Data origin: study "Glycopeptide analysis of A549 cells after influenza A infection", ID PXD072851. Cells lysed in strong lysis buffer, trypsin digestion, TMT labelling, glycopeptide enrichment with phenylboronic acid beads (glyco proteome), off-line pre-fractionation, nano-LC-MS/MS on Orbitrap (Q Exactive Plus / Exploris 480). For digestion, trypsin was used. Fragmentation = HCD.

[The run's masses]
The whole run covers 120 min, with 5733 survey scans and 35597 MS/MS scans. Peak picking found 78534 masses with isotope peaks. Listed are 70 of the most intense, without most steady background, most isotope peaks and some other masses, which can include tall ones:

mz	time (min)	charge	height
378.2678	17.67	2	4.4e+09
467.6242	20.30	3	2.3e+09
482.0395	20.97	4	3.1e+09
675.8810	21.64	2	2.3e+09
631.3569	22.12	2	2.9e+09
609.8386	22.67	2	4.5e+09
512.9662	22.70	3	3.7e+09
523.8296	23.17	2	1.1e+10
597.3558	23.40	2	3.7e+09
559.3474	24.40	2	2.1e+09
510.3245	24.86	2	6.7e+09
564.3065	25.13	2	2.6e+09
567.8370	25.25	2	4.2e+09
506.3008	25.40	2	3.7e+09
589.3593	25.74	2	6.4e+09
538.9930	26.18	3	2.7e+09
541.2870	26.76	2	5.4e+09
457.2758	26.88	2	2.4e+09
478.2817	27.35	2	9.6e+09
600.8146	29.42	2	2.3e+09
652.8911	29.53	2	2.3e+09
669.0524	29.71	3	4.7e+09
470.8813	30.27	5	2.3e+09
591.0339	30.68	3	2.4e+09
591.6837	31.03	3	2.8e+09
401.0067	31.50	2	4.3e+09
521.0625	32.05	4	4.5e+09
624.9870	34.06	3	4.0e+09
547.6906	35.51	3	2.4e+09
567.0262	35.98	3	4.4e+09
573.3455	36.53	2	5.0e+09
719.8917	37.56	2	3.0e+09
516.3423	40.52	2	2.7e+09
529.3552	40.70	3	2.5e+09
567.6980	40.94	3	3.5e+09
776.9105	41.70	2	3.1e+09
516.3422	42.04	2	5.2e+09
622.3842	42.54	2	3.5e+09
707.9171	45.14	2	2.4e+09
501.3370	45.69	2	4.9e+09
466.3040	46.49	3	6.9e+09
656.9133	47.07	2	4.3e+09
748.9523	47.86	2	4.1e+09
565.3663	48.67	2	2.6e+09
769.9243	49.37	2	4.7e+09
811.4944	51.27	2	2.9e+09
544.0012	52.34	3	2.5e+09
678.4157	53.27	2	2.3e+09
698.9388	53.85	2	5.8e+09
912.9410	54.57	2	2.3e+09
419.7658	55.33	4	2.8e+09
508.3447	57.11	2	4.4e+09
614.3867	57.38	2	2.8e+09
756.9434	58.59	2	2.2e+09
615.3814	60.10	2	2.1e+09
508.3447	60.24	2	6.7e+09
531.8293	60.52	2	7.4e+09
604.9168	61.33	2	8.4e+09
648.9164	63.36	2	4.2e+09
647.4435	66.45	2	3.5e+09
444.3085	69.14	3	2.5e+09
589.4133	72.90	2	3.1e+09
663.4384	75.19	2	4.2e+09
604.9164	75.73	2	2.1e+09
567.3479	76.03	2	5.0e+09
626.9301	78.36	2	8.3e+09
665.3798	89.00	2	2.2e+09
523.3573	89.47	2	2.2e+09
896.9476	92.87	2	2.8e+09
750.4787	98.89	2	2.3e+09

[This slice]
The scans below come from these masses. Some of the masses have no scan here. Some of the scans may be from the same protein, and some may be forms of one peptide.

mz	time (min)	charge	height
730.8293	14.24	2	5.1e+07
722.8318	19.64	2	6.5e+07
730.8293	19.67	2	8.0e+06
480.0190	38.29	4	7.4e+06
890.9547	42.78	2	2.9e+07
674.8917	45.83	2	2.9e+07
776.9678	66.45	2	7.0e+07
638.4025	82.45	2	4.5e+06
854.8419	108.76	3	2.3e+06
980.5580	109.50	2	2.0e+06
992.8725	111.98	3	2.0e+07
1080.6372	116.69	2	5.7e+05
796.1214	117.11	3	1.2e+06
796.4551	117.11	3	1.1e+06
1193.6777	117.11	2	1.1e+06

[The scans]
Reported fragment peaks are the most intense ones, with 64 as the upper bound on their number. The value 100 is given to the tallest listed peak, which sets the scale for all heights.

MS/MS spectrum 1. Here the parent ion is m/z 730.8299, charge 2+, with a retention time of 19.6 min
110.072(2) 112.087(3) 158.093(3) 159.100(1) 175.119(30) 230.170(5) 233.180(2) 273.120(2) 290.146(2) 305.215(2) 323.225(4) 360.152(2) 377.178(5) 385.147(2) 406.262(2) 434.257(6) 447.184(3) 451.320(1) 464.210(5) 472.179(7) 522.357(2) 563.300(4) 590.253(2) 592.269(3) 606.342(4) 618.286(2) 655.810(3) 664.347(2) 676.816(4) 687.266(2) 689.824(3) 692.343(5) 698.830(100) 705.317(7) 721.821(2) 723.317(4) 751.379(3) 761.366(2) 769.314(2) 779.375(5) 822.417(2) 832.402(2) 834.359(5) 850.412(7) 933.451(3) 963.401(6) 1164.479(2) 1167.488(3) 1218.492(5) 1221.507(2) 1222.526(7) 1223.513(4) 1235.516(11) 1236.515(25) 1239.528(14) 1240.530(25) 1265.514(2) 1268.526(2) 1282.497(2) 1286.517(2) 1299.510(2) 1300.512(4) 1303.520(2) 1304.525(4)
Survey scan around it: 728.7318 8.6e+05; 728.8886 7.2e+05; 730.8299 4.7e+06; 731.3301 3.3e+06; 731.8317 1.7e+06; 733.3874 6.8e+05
Hits:
- [+304.2071]-EEESAM[+15.9949]SSDR [almost certain, 99%]
Peaks accounted for: 175.119 = y1 | 290.146 = y2 | 377.178 = y3 | 464.210 = y4 | 769.314 = y7 | 434.257 = b1 | 563.300 = b2 | 692.343 = b3 | 779.375 = b4 | 850.412 = b5 | 158.093 = y1-NH3 | 273.120 = y2-NH3 | 360.152 = y3-NH3 | 447.184 = y4-NH3 | 618.286 = y6-CH4SO | 705.317 = y7-CH4SO | 834.359 = y8-CH4SO | 963.401 = y9-CH4SO | 761.366 = b4-H2O | 832.402 = b5-H2O | 933.451 = b6-CH4SO | 1268.526 = b9-H2O | 406.262 = a1 | 664.347 = a3 | 751.379 = a4 | 822.417 = a5 | 698.830 = precursor-CH4SO^2 | 721.821 = precursor-H2O^2 | 112.087 = R-NH3 immonium | 305.215 = cleaved tag

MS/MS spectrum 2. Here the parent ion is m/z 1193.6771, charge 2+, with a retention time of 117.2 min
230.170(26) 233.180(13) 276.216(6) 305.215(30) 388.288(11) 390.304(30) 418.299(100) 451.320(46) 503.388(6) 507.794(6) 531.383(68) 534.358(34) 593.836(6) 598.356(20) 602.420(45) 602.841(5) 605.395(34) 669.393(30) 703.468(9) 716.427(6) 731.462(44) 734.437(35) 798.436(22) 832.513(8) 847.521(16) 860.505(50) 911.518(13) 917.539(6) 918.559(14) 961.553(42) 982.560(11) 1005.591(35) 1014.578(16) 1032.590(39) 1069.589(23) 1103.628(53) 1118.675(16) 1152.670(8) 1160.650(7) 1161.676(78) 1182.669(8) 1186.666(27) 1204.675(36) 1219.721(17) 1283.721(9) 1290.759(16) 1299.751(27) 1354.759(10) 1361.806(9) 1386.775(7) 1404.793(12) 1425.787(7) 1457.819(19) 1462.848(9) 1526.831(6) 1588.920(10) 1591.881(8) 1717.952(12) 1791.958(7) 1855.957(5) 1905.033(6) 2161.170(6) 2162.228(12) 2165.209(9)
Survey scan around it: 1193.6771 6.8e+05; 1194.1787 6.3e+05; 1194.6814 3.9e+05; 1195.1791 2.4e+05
Hits:
- [+304.2071]-LLAEETAATISAIEAM[+15.9949]K[+304.2071] [almost certain, 99%]
Peaks accounted for: 451.320 = y1 | 598.356 = y2 | 669.393 = y3 | 798.436 = y4 | 911.518 = y5 | 982.560 = y6 | 1069.589 = y7 | 1182.669 = y8 | 1283.721 = y9 | 1354.759 = y10 | 1425.787 = y11 | 1526.831 = y12 | 1855.957 = y15 | 418.299 = b1 | 531.383 = b2 | 602.420 = b3 | 731.462 = b4 | 860.505 = b5 | 961.553 = b6 | 1032.590 = b7 | 1103.628 = b8 | 1204.675 = b9 | 1404.793 = b11 | 1588.920 = b13 | 1717.952 = b14 | 534.358 = y2-CH4SO | 605.395 = y3-CH4SO | 734.437 = y4-CH4SO | 847.521 = y5-CH4SO | 918.559 = y6-CH4SO | 1005.591 = y7-CH4SO | 1118.675 = y8-CH4SO | 1219.721 = y9-CH4SO | 1290.759 = y10-CH4SO | 1462.848 = y12-CH4SO | 1591.881 = y13-CH4SO | 1791.958 = y15-CH4SO | 1014.578 = b7-H2O | 1186.666 = b9-H2O | 1299.751 = b10-H2O | 1386.775 = b11-H2O | 1457.819 = b12-H2O | 390.304 = a1 | 503.388 = a2 | 703.468 = a4 | 832.513 = a5 | 1161.676 = precursor-CH4SO^2 | 305.215 = cleaved tag

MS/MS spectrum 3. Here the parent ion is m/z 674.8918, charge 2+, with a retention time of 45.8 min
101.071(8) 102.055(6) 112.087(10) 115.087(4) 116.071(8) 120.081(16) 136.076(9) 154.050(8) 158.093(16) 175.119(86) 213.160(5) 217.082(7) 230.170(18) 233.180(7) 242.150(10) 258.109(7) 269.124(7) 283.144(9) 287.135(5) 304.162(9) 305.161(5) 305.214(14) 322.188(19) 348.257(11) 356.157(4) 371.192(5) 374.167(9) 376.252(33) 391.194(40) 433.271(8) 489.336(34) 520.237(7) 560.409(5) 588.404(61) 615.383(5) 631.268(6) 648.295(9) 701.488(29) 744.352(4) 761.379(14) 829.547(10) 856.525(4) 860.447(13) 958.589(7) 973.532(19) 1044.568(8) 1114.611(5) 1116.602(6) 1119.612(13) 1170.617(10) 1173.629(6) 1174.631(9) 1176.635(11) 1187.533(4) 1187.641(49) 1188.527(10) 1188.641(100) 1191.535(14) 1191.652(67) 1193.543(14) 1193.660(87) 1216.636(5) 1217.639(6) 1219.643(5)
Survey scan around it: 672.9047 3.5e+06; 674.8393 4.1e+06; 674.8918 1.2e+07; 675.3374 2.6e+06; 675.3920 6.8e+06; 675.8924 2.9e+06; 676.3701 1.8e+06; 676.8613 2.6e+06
Hits:
- [+304.2071]-ALVIQESER [almost certain, 99%]
Peaks accounted for: 175.119 = y1 | 304.162 = y2 | 391.194 = y3 | 520.237 = y4 | 648.295 = y5 | 761.379 = y6 | 860.447 = y7 | 973.532 = y8 | 376.252 = b1 | 489.336 = b2 | 588.404 = b3 | 701.488 = b4 | 829.547 = b5 | 958.589 = b6 | 158.093 = y1-NH3 | 287.135 = y2-NH3 | 374.167 = y3-NH3 | 631.268 = y5-NH3 | 744.352 = y6-NH3 | 348.257 = a1 | 560.409 = a3 | 213.160 = int LV | 217.082 = int ES | 242.150 = int IQ | 258.109 = int QE | 371.192 = int IQE | 101.071 = Q immonium | 102.055 = E immonium | 112.087 = R-NH3 immonium | 305.214 = cleaved tag

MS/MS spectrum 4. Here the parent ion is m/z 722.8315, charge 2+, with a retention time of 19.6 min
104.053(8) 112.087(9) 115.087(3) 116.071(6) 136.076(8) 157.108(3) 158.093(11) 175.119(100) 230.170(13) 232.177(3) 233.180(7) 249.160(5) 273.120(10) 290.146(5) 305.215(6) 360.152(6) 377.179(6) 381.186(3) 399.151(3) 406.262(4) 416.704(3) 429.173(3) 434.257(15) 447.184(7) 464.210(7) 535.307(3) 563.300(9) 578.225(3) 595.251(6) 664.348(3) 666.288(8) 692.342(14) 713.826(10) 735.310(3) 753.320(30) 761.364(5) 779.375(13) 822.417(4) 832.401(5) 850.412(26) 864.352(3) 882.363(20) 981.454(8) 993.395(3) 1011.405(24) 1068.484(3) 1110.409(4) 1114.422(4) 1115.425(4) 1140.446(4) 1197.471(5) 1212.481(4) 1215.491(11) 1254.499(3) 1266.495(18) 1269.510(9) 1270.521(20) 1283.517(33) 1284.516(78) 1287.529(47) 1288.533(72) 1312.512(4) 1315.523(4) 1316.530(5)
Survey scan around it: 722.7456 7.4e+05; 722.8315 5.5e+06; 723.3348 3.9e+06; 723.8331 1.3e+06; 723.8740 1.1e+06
Compared with scan 1, this peptide measures about 16.00 Da lighter. Recurring here: scan 1's b2, b3, b4, b5, y1, y2, y3 and y4. Shifted by that mass: that scan's y7 to 753.320.
Hits:
- [+304.2071]-EEESAMSSDR [almost certain, 99%]
Peaks accounted for: 175.119 = y1 | 290.146 = y2 | 377.179 = y3 | 464.210 = y4 | 595.251 = y5 | 666.288 = y6 | 753.320 = y7 | 882.363 = y8 | 1011.405 = y9 | 434.257 = b1 | 563.300 = b2 | 692.342 = b3 | 779.375 = b4 | 850.412 = b5 | 981.454 = b6 | 1068.484 = b7 | 157.108 = y1-H2O | 158.093 = y1-NH3 | 273.120 = y2-NH3 | 360.152 = y3-NH3 | 447.184 = y4-NH3 | 578.225 = y5-NH3 | 735.310 = y7-H2O | 864.352 = y8-H2O | 993.395 = y9-H2O | 761.364 = b4-H2O | 832.401 = b5-H2O | 406.262 = a1 | 535.307 = a2 | 664.348 = a3 | 822.417 = a5 | 713.826 = precursor-H2O^2 | 104.053 = M immonium | 112.087 = R-NH3 immonium | 305.215 = cleaved tag

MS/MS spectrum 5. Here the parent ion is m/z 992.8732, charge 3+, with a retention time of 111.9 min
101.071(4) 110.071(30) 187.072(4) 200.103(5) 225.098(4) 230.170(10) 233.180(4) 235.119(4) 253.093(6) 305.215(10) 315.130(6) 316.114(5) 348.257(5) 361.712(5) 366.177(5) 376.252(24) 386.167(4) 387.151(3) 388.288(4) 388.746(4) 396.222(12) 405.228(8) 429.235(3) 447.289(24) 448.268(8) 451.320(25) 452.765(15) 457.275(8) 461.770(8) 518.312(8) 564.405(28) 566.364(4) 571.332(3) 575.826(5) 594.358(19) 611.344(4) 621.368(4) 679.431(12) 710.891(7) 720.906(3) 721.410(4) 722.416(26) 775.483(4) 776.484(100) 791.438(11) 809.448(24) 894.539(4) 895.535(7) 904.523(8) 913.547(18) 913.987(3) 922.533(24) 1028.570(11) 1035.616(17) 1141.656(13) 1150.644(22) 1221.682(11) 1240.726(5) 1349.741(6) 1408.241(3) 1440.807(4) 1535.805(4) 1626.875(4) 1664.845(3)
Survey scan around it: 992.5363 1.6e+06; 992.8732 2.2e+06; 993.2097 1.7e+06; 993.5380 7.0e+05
Hits:
- [+304.2071]-AAFQSLLDAQADEAVLDHPDLK[+304.2071] with an M+1 precursor [almost certain, 99%]
Peaks accounted for: 451.320 = y1 | 564.405 = y2 | 679.431 = y3 | 776.484 = y4 | 388.746 = y4^2 | 913.547 = y5 | 457.275 = y5^2 | 1028.570 = y6 | 1141.656 = y7 | 571.332 = y7^2 | 1240.726 = y8 | 1440.807 = y10 | 720.906 = y10^2 | 1626.875 = y12 | 376.252 = b1 | 447.289 = b2 | 594.358 = b3 | 722.416 = b4 | 809.448 = b5 | 922.533 = b6 | 1035.616 = b7 | 1150.644 = b8 | 1221.682 = b9 | 1349.741 = b10 | 1535.805 = b12 | 1664.845 = b13 | 895.535 = y5-H2O | 448.268 = y5-H2O^2 | 791.438 = b5-H2O | 904.523 = b6-H2O | 348.257 = a1 | 566.364 = a3 | 894.539 = a6 | 187.072 = int DA | 200.103 = int AQ | 225.098 = int DH-CO | 235.119 = int HP | 253.093 = int DH | 315.130 = int DAQ | 316.114 = int ADE | 366.177 = int LDH | 386.167 = int DAQA | 387.151 = int ADEA | 429.235 = int SLLD | 101.071 = Q immonium | 110.071 = H immonium | 305.215 = cleaved tag | 721.410 = y10^2 M+1

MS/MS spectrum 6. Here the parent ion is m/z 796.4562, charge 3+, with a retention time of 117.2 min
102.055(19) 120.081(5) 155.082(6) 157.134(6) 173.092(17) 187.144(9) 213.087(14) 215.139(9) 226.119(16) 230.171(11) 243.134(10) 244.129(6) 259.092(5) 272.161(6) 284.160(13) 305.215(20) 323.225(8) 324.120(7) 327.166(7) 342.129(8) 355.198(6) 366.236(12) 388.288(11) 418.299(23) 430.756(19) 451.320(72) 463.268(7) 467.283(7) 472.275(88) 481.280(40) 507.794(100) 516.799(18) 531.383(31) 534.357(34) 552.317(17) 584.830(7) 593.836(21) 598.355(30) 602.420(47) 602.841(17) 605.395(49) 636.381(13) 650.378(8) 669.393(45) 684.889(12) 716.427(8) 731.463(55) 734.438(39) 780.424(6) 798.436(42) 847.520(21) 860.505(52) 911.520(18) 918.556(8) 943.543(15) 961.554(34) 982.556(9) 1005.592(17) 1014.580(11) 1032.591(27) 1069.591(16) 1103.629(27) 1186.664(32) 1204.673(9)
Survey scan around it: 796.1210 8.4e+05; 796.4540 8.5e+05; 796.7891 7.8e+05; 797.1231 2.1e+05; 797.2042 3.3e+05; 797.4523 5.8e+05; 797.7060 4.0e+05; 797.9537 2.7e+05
Hits:
- [+304.2071]-LLAEETAATISAIEAM[+15.9949]K[+304.2071] with an M+1 precursor [almost certain, 99%]
Peaks accounted for: 451.320 = y1 | 598.355 = y2 | 669.393 = y3 | 798.436 = y4 | 911.520 = y5 | 982.556 = y6 | 1069.591 = y7 | 418.299 = b1 | 531.383 = b2 | 602.420 = b3 | 731.463 = b4 | 860.505 = b5 | 961.554 = b6 | 1032.591 = b7 | 1103.629 = b8 | 1204.673 = b9 | 534.357 = y2-CH4SO | 605.395 = y3-CH4SO | 734.438 = y4-CH4SO | 780.424 = y4-H2O | 847.520 = y5-CH4SO | 918.556 = y6-CH4SO | 1005.592 = y7-CH4SO | 943.543 = b6-H2O | 1014.580 = b7-H2O | 1186.664 = b9-H2O | 155.082 = int TA-H2O | 173.092 = int TA | 187.144 = int TI-CO | 215.139 = int TI | 226.119 = int TAA-H2O | 243.134 = int IE | 244.129 = int TAA | 259.092 = int EE | 272.161 = int ISA | 102.055 = E immonium | 305.215 = cleaved tag

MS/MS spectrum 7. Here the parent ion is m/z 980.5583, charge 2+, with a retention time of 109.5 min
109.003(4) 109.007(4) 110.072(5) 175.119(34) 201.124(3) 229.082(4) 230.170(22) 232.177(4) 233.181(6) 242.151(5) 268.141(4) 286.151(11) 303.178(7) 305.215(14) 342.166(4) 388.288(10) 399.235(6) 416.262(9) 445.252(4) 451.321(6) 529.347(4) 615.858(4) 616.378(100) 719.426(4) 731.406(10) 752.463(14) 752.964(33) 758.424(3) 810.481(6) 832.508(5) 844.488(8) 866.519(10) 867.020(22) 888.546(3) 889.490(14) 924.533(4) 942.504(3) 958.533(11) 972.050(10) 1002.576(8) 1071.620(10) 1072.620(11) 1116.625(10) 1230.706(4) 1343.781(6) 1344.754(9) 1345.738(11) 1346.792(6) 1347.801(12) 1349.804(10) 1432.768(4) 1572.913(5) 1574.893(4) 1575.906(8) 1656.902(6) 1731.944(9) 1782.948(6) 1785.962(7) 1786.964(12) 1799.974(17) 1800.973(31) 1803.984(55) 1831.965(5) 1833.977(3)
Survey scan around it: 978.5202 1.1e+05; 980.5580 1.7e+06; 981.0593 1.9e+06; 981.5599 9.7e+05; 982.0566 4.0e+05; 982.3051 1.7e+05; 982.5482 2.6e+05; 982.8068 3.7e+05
Hits:
- [+42.0106]-ADLDK[+304.2071]LNIDSIIQR [almost certain, 99%]
Peaks accounted for: 175.119 = y1 | 303.178 = y2 | 416.262 = y3 | 529.347 = y4 | 616.378 = y5 | 731.406 = y6 | 844.488 = y7 | 958.533 = y8 | 1071.620 = y9 | 752.463 = y10^2 | 866.519 = y12^2 | 229.082 = b2 | 342.166 = b3 | 889.490 = b5 | 1002.576 = b6 | 1116.625 = b7 | 286.151 = y2-NH3 | 399.235 = y3-NH3 | 972.050 = precursor-NH3^2 | 201.124 = int SI | 242.151 = int IQ | 305.215 = cleaved tag | 1072.620 = y9 M+1

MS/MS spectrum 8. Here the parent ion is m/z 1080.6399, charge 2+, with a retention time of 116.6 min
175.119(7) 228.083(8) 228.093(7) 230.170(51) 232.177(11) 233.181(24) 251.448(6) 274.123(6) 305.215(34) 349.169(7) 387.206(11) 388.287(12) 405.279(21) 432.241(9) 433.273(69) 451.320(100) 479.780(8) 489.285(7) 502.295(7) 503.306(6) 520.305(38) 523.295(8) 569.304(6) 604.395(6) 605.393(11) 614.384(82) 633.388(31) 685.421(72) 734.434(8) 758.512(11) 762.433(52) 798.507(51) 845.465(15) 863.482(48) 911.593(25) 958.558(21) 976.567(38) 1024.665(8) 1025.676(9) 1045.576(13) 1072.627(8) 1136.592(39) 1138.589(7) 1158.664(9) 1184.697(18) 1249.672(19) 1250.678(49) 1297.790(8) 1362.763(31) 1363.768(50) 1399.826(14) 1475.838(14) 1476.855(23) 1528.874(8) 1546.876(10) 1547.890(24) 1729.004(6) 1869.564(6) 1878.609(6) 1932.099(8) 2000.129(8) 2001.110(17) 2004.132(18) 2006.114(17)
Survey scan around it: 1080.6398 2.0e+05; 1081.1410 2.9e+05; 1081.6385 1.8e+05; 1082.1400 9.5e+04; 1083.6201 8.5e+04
Hits:
- [+304.2071]-QSLETIC[+57.0215]LLLAYK[+304.2071] [almost certain, 99%]
Peaks accounted for: 451.320 = y1 | 614.384 = y2 | 685.421 = y3 | 798.507 = y4 | 911.593 = y5 | 1024.665 = y6 | 1184.697 = y7 | 1297.790 = y8 | 433.273 = b1 | 520.305 = b2 | 633.388 = b3 | 762.433 = b4 | 863.482 = b5 | 976.567 = b6 | 1136.592 = b7 | 1249.672 = b8 | 1362.763 = b9 | 1475.838 = b10 | 1546.876 = b11 | 502.295 = b2-H2O | 845.465 = b5-H2O | 958.558 = b6-H2O | 1528.874 = b11-H2O | 405.279 = a1 | 605.393 = a3 | 734.434 = a4 | 274.123 = int IC[+57.0215] | 387.206 = int IC[+57.0215]L | 305.215 = cleaved tag | 1025.676 = y6 M+1 | 1363.768 = b9 M+1

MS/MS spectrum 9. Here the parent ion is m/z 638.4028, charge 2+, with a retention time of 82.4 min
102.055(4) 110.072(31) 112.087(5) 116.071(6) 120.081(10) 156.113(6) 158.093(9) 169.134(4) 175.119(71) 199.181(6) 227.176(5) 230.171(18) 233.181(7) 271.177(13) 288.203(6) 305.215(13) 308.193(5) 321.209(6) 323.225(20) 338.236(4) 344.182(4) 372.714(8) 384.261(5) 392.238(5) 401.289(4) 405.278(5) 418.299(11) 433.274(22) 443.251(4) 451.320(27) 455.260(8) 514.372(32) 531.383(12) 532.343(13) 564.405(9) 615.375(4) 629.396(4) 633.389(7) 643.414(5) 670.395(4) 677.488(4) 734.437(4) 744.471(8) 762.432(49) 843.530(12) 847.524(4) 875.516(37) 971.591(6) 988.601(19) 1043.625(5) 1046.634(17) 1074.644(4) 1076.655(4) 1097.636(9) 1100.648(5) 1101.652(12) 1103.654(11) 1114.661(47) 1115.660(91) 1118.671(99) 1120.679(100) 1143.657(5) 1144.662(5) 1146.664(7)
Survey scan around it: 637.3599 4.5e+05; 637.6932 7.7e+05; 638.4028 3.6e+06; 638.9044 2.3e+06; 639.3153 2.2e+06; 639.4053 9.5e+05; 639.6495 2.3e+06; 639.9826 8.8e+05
Hits:
- [+304.2071]-QVTELLLR [almost certain, 99%]
Peaks accounted for: 175.119 = y1 | 288.203 = y2 | 401.289 = y3 | 514.372 = y4 | 643.414 = y5 | 843.530 = y7 | 433.274 = b1 | 532.343 = b2 | 633.389 = b3 | 762.432 = b4 | 875.516 = b5 | 988.601 = b6 | 158.093 = y1-NH3 | 271.177 = y2-NH3 | 384.261 = y3-NH3 | 615.375 = b3-H2O | 405.278 = a1 | 734.437 = a4 | 847.524 = a5 | 629.396 = precursor-H2O^2 | 344.182 = int TEL | 443.251 = int VTEL | 102.055 = E immonium | 112.087 = R-NH3 immonium | 305.215 = cleaved tag

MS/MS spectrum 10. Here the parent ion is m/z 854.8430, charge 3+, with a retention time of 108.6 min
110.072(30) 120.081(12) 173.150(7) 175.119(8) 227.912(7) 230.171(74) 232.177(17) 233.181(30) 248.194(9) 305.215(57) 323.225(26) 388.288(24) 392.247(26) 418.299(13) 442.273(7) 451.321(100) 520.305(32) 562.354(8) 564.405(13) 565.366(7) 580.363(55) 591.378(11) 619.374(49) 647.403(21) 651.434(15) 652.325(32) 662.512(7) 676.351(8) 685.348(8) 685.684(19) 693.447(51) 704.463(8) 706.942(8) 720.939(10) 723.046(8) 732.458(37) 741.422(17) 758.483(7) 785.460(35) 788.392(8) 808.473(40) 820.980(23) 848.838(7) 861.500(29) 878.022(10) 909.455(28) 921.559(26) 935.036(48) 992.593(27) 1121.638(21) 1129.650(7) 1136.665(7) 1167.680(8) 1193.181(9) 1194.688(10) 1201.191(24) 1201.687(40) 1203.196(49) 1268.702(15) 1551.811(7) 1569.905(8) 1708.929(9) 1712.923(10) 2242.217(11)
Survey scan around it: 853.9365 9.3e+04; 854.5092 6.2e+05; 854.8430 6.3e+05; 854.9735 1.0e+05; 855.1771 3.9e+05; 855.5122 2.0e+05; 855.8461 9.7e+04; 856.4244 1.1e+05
Hits:
- [+304.2071]-SQVIEK[+304.2071]FEALDIEK[+304.2071] with an M+1 precursor [almost certain, 99%]
Peaks accounted for: 451.321 = y1 | 580.363 = y2 | 693.447 = y3 | 808.473 = y4 | 921.559 = y5 | 992.593 = y6 | 1121.638 = y7 | 1268.702 = y8 | 392.247 = b1 | 520.305 = b2 | 619.374 = b3 | 732.458 = b4 | 861.500 = b5 | 647.403 = b6^2 | 720.939 = b7^2 | 1569.905 = b8 | 785.460 = b8^2 | 820.980 = b9^2 | 935.036 = b11^2 | 562.354 = y2-H2O | 591.378 = a3 | 704.463 = a4 | 848.838 = precursor-NH3^3 | 120.081 = F immonium | 305.215 = cleaved tag

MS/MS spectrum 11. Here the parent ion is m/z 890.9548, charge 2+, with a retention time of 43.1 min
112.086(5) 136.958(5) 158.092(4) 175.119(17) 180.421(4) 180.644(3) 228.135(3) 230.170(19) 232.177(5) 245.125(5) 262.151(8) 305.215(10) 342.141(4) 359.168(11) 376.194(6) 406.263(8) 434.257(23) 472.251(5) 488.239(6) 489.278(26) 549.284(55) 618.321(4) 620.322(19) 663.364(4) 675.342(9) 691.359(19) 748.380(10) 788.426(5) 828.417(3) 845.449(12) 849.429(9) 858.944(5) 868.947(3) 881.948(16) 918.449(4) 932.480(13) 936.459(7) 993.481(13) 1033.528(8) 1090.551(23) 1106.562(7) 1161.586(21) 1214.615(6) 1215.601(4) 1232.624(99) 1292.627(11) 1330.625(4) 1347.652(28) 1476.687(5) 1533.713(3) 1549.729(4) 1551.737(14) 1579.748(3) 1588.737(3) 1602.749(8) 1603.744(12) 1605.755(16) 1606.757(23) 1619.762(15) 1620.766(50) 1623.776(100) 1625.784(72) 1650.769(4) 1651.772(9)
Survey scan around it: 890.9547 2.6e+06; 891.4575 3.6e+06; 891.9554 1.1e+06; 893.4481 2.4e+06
Hits:
- [+304.2071]-EDAAGTSGLGELNSR [almost certain, 99%]
Peaks accounted for: 175.119 = y1 | 262.151 = y2 | 376.194 = y3 | 489.278 = y4 | 618.321 = y5 | 675.342 = y6 | 788.426 = y7 | 845.449 = y8 | 932.480 = y9 | 1033.528 = y10 | 1090.551 = y11 | 1161.586 = y12 | 1232.624 = y13 | 1347.652 = y14 | 434.257 = b1 | 549.284 = b2 | 620.322 = b3 | 691.359 = b4 | 748.380 = b5 | 849.429 = b6 | 936.459 = b7 | 993.481 = b8 | 1106.562 = b9 | 1292.627 = b11 | 158.092 = y1-NH3 | 245.125 = y2-NH3 | 359.168 = y3-NH3 | 472.251 = y4-NH3 | 828.417 = y8-NH3 | 1214.615 = y13-H2O | 1215.601 = y13-NH3 | 1330.625 = y14-NH3 | 918.449 = b7-H2O | 406.263 = a1 | 663.364 = a4 | 881.948 = precursor-H2O^2 | 228.135 = int LN | 112.086 = R-NH3 immonium | 305.215 = cleaved tag

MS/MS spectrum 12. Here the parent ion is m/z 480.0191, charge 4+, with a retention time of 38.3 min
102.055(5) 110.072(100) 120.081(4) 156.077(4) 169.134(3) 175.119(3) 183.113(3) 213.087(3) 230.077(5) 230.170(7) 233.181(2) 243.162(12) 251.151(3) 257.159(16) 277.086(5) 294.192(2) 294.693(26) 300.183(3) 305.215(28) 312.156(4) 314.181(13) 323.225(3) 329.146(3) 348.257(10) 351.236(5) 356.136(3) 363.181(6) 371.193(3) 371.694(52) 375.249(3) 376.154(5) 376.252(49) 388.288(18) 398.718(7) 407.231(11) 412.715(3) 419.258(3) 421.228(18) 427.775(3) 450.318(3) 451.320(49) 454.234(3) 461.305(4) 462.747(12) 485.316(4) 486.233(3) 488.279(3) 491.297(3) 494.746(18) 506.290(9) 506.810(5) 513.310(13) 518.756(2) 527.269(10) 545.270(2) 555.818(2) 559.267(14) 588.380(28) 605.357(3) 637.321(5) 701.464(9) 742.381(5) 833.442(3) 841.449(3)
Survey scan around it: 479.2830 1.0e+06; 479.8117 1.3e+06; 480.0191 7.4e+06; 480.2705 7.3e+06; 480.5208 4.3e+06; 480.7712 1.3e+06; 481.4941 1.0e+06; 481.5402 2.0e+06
Hits:
- [+304.2071]-AHNDVM[+15.9949]EVLHK[+304.2071] [almost certain, 99%]
Peaks accounted for: 451.320 = y1 | 588.380 = y2 | 294.693 = y2^2 | 701.464 = y3 | 351.236 = y3^2 | 376.252 = b1 | 513.310 = b2 | 257.159 = b2^2 | 314.181 = b3^2 | 742.381 = b4 | 371.694 = b4^2 | 841.449 = b5 | 421.228 = b5^2 | 494.746 = b6^2 | 559.267 = b7^2 | 363.181 = b4-NH3^2 | 412.715 = b5-NH3^2 | 486.233 = b6-NH3^2 | 348.257 = a1 | 485.316 = a2 | 230.077 = int ND | 251.151 = int LH | 277.086 = int M[+15.9949]E | 329.146 = int NDV | 376.154 = int VM[+15.9949]E | 102.055 = E immonium | 110.072 = H immonium | 305.215 = cleaved tag

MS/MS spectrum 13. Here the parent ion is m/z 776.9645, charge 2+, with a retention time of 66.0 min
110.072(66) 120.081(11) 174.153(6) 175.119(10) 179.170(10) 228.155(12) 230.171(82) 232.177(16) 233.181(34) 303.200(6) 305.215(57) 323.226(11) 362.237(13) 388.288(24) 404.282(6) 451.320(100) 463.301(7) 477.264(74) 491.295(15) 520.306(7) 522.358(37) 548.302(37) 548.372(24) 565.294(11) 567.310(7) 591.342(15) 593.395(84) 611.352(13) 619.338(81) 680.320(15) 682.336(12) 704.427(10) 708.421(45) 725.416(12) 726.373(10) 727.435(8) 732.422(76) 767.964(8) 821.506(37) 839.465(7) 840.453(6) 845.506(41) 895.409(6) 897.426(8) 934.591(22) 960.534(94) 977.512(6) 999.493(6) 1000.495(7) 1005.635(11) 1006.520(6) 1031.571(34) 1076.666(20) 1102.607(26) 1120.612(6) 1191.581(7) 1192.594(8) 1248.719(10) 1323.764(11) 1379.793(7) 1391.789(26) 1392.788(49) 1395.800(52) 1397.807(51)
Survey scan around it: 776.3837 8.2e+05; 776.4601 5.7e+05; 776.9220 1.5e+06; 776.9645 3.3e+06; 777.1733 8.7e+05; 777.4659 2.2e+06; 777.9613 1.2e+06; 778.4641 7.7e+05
Hits:
- [+304.2071]-GDAALLDAAK[+304.2071] [almost certain, 99%]
Peaks accounted for: 451.320 = y1 | 522.358 = y2 | 593.395 = y3 | 708.421 = y4 | 821.506 = y5 | 934.591 = y6 | 1005.635 = y7 | 1076.666 = y8 | 362.237 = b1 | 477.264 = b2 | 548.302 = b3 | 619.338 = b4 | 732.422 = b5 | 845.506 = b6 | 960.534 = b7 | 1031.571 = b8 | 1102.607 = b9 | 520.306 = a3 | 591.342 = a4 | 704.427 = a5 | 767.964 = precursor-H2O^2 | 305.215 = cleaved tag

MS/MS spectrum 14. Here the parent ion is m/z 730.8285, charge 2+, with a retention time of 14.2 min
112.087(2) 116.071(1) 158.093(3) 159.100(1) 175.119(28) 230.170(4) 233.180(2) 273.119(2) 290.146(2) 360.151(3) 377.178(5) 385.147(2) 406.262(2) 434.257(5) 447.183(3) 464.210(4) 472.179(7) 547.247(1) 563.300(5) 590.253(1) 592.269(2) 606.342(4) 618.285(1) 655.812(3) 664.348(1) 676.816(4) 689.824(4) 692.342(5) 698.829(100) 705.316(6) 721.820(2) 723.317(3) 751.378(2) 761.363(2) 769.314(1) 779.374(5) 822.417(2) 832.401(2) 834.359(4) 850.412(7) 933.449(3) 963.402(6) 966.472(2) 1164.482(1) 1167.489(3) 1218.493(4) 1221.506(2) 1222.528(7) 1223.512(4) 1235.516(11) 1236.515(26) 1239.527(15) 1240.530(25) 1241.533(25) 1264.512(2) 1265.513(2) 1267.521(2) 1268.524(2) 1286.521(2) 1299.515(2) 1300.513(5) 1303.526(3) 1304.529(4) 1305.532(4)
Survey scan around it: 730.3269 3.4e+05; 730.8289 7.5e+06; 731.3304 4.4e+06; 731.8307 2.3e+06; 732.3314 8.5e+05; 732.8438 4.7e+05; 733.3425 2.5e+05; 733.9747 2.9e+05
The same precursor as scan 1, but 5 min earlier. Recurring here: scan 1's b3, b4, b5, y1, y2, y3, y4 and y7.
Hits:
- [+304.2071]-EEESAM[+15.9949]SSDR [almost certain, 99%]
Peaks accounted for: 175.119 = y1 | 290.146 = y2 | 377.178 = y3 | 464.210 = y4 | 769.314 = y7 | 434.257 = b1 | 563.300 = b2 | 692.342 = b3 | 779.374 = b4 | 850.412 = b5 | 158.093 = y1-NH3 | 273.119 = y2-NH3 | 360.151 = y3-NH3 | 447.183 = y4-NH3 | 547.247 = y5-CH4SO | 618.285 = y6-CH4SO | 705.316 = y7-CH4SO | 834.359 = y8-CH4SO | 963.402 = y9-CH4SO | 761.363 = b4-H2O | 832.401 = b5-H2O | 933.449 = b6-CH4SO | 1268.524 = b9-H2O | 406.262 = a1 | 664.348 = a3 | 751.378 = a4 | 822.417 = a5 | 698.829 = precursor-CH4SO^2 | 721.820 = precursor-H2O^2 | 112.087 = R-NH3 immonium

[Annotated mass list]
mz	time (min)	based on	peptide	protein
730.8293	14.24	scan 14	[+304.2071]-EEESAM[+15.9949]SSDR	MPRIP
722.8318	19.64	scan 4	[+304.2071]-EEESAMSSDR	MPRIP
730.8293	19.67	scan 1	[+304.2071]-EEESAM[+15.9949]SSDR	MPRIP
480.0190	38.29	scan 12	[+304.2071]-AHNDVM[+15.9949]EVLHK[+304.2071]	TNKS
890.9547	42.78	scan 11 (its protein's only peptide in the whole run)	[+304.2071]-EDAAGTSGLGELNSR	GPATCH4 (rests on one peptide)
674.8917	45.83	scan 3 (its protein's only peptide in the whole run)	[+304.2071]-ALVIQESER	EHMT2 (rests on one peptide)
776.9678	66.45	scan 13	[+304.2071]-GDAALLDAAK[+304.2071]	TNKS (or a close relative)
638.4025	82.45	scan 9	[+304.2071]-QVTELLLR	TNKS
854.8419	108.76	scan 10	[+304.2071]-SQVIEK[+304.2071]FEALDIEK[+304.2071] with an M+1 precursor	MPRIP
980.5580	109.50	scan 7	[+42.0106]-ADLDK[+304.2071]LNIDSIIQR	PPP1CC
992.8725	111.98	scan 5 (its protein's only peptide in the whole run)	[+304.2071]-AAFQSLLDAQADEAVLDHPDLK[+304.2071] with an M+1 precursor	COMMD3 (rests on one peptide)
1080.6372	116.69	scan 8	[+304.2071]-QSLETIC[+57.0215]LLLAYK[+304.2071]	PPP1CC (or a close relative)
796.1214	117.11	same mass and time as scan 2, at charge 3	[+304.2071]-LLAEETAATISAIEAM[+15.9949]K[+304.2071]	MPRIP
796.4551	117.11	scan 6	[+304.2071]-LLAEETAATISAIEAM[+15.9949]K[+304.2071] with an M+1 precursor	MPRIP
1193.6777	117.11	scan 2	[+304.2071]-LLAEETAATISAIEAM[+15.9949]K[+304.2071]	MPRIP

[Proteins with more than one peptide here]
- Scans 1, 2, 4, 6, 10 and 14: 3 peptides of Myosin phosphatase Rho-interacting protein (MPRIP, Q6WCQ1). These scans cover residues 245-254, 301-314 and 760-776 of its 1025 residues.
- Scans 7 and 8: 2 peptides of Serine/threonine-protein phosphatase PP1-gamma catalytic subunit (PPP1CC, P36873). These scans cover residues 2-15 and 99-111 of its 323 residues. 1 of the peptides could also come from a close relative.
- Scans 9, 12 and 13: 3 peptides of Poly [ADP-ribose] polymerase tankyrase-1 (TNKS, O95271). These scans cover residues 539-546, 569-579 and 803-812 of its 1327 residues. 1 of the peptides could also come from a close relative.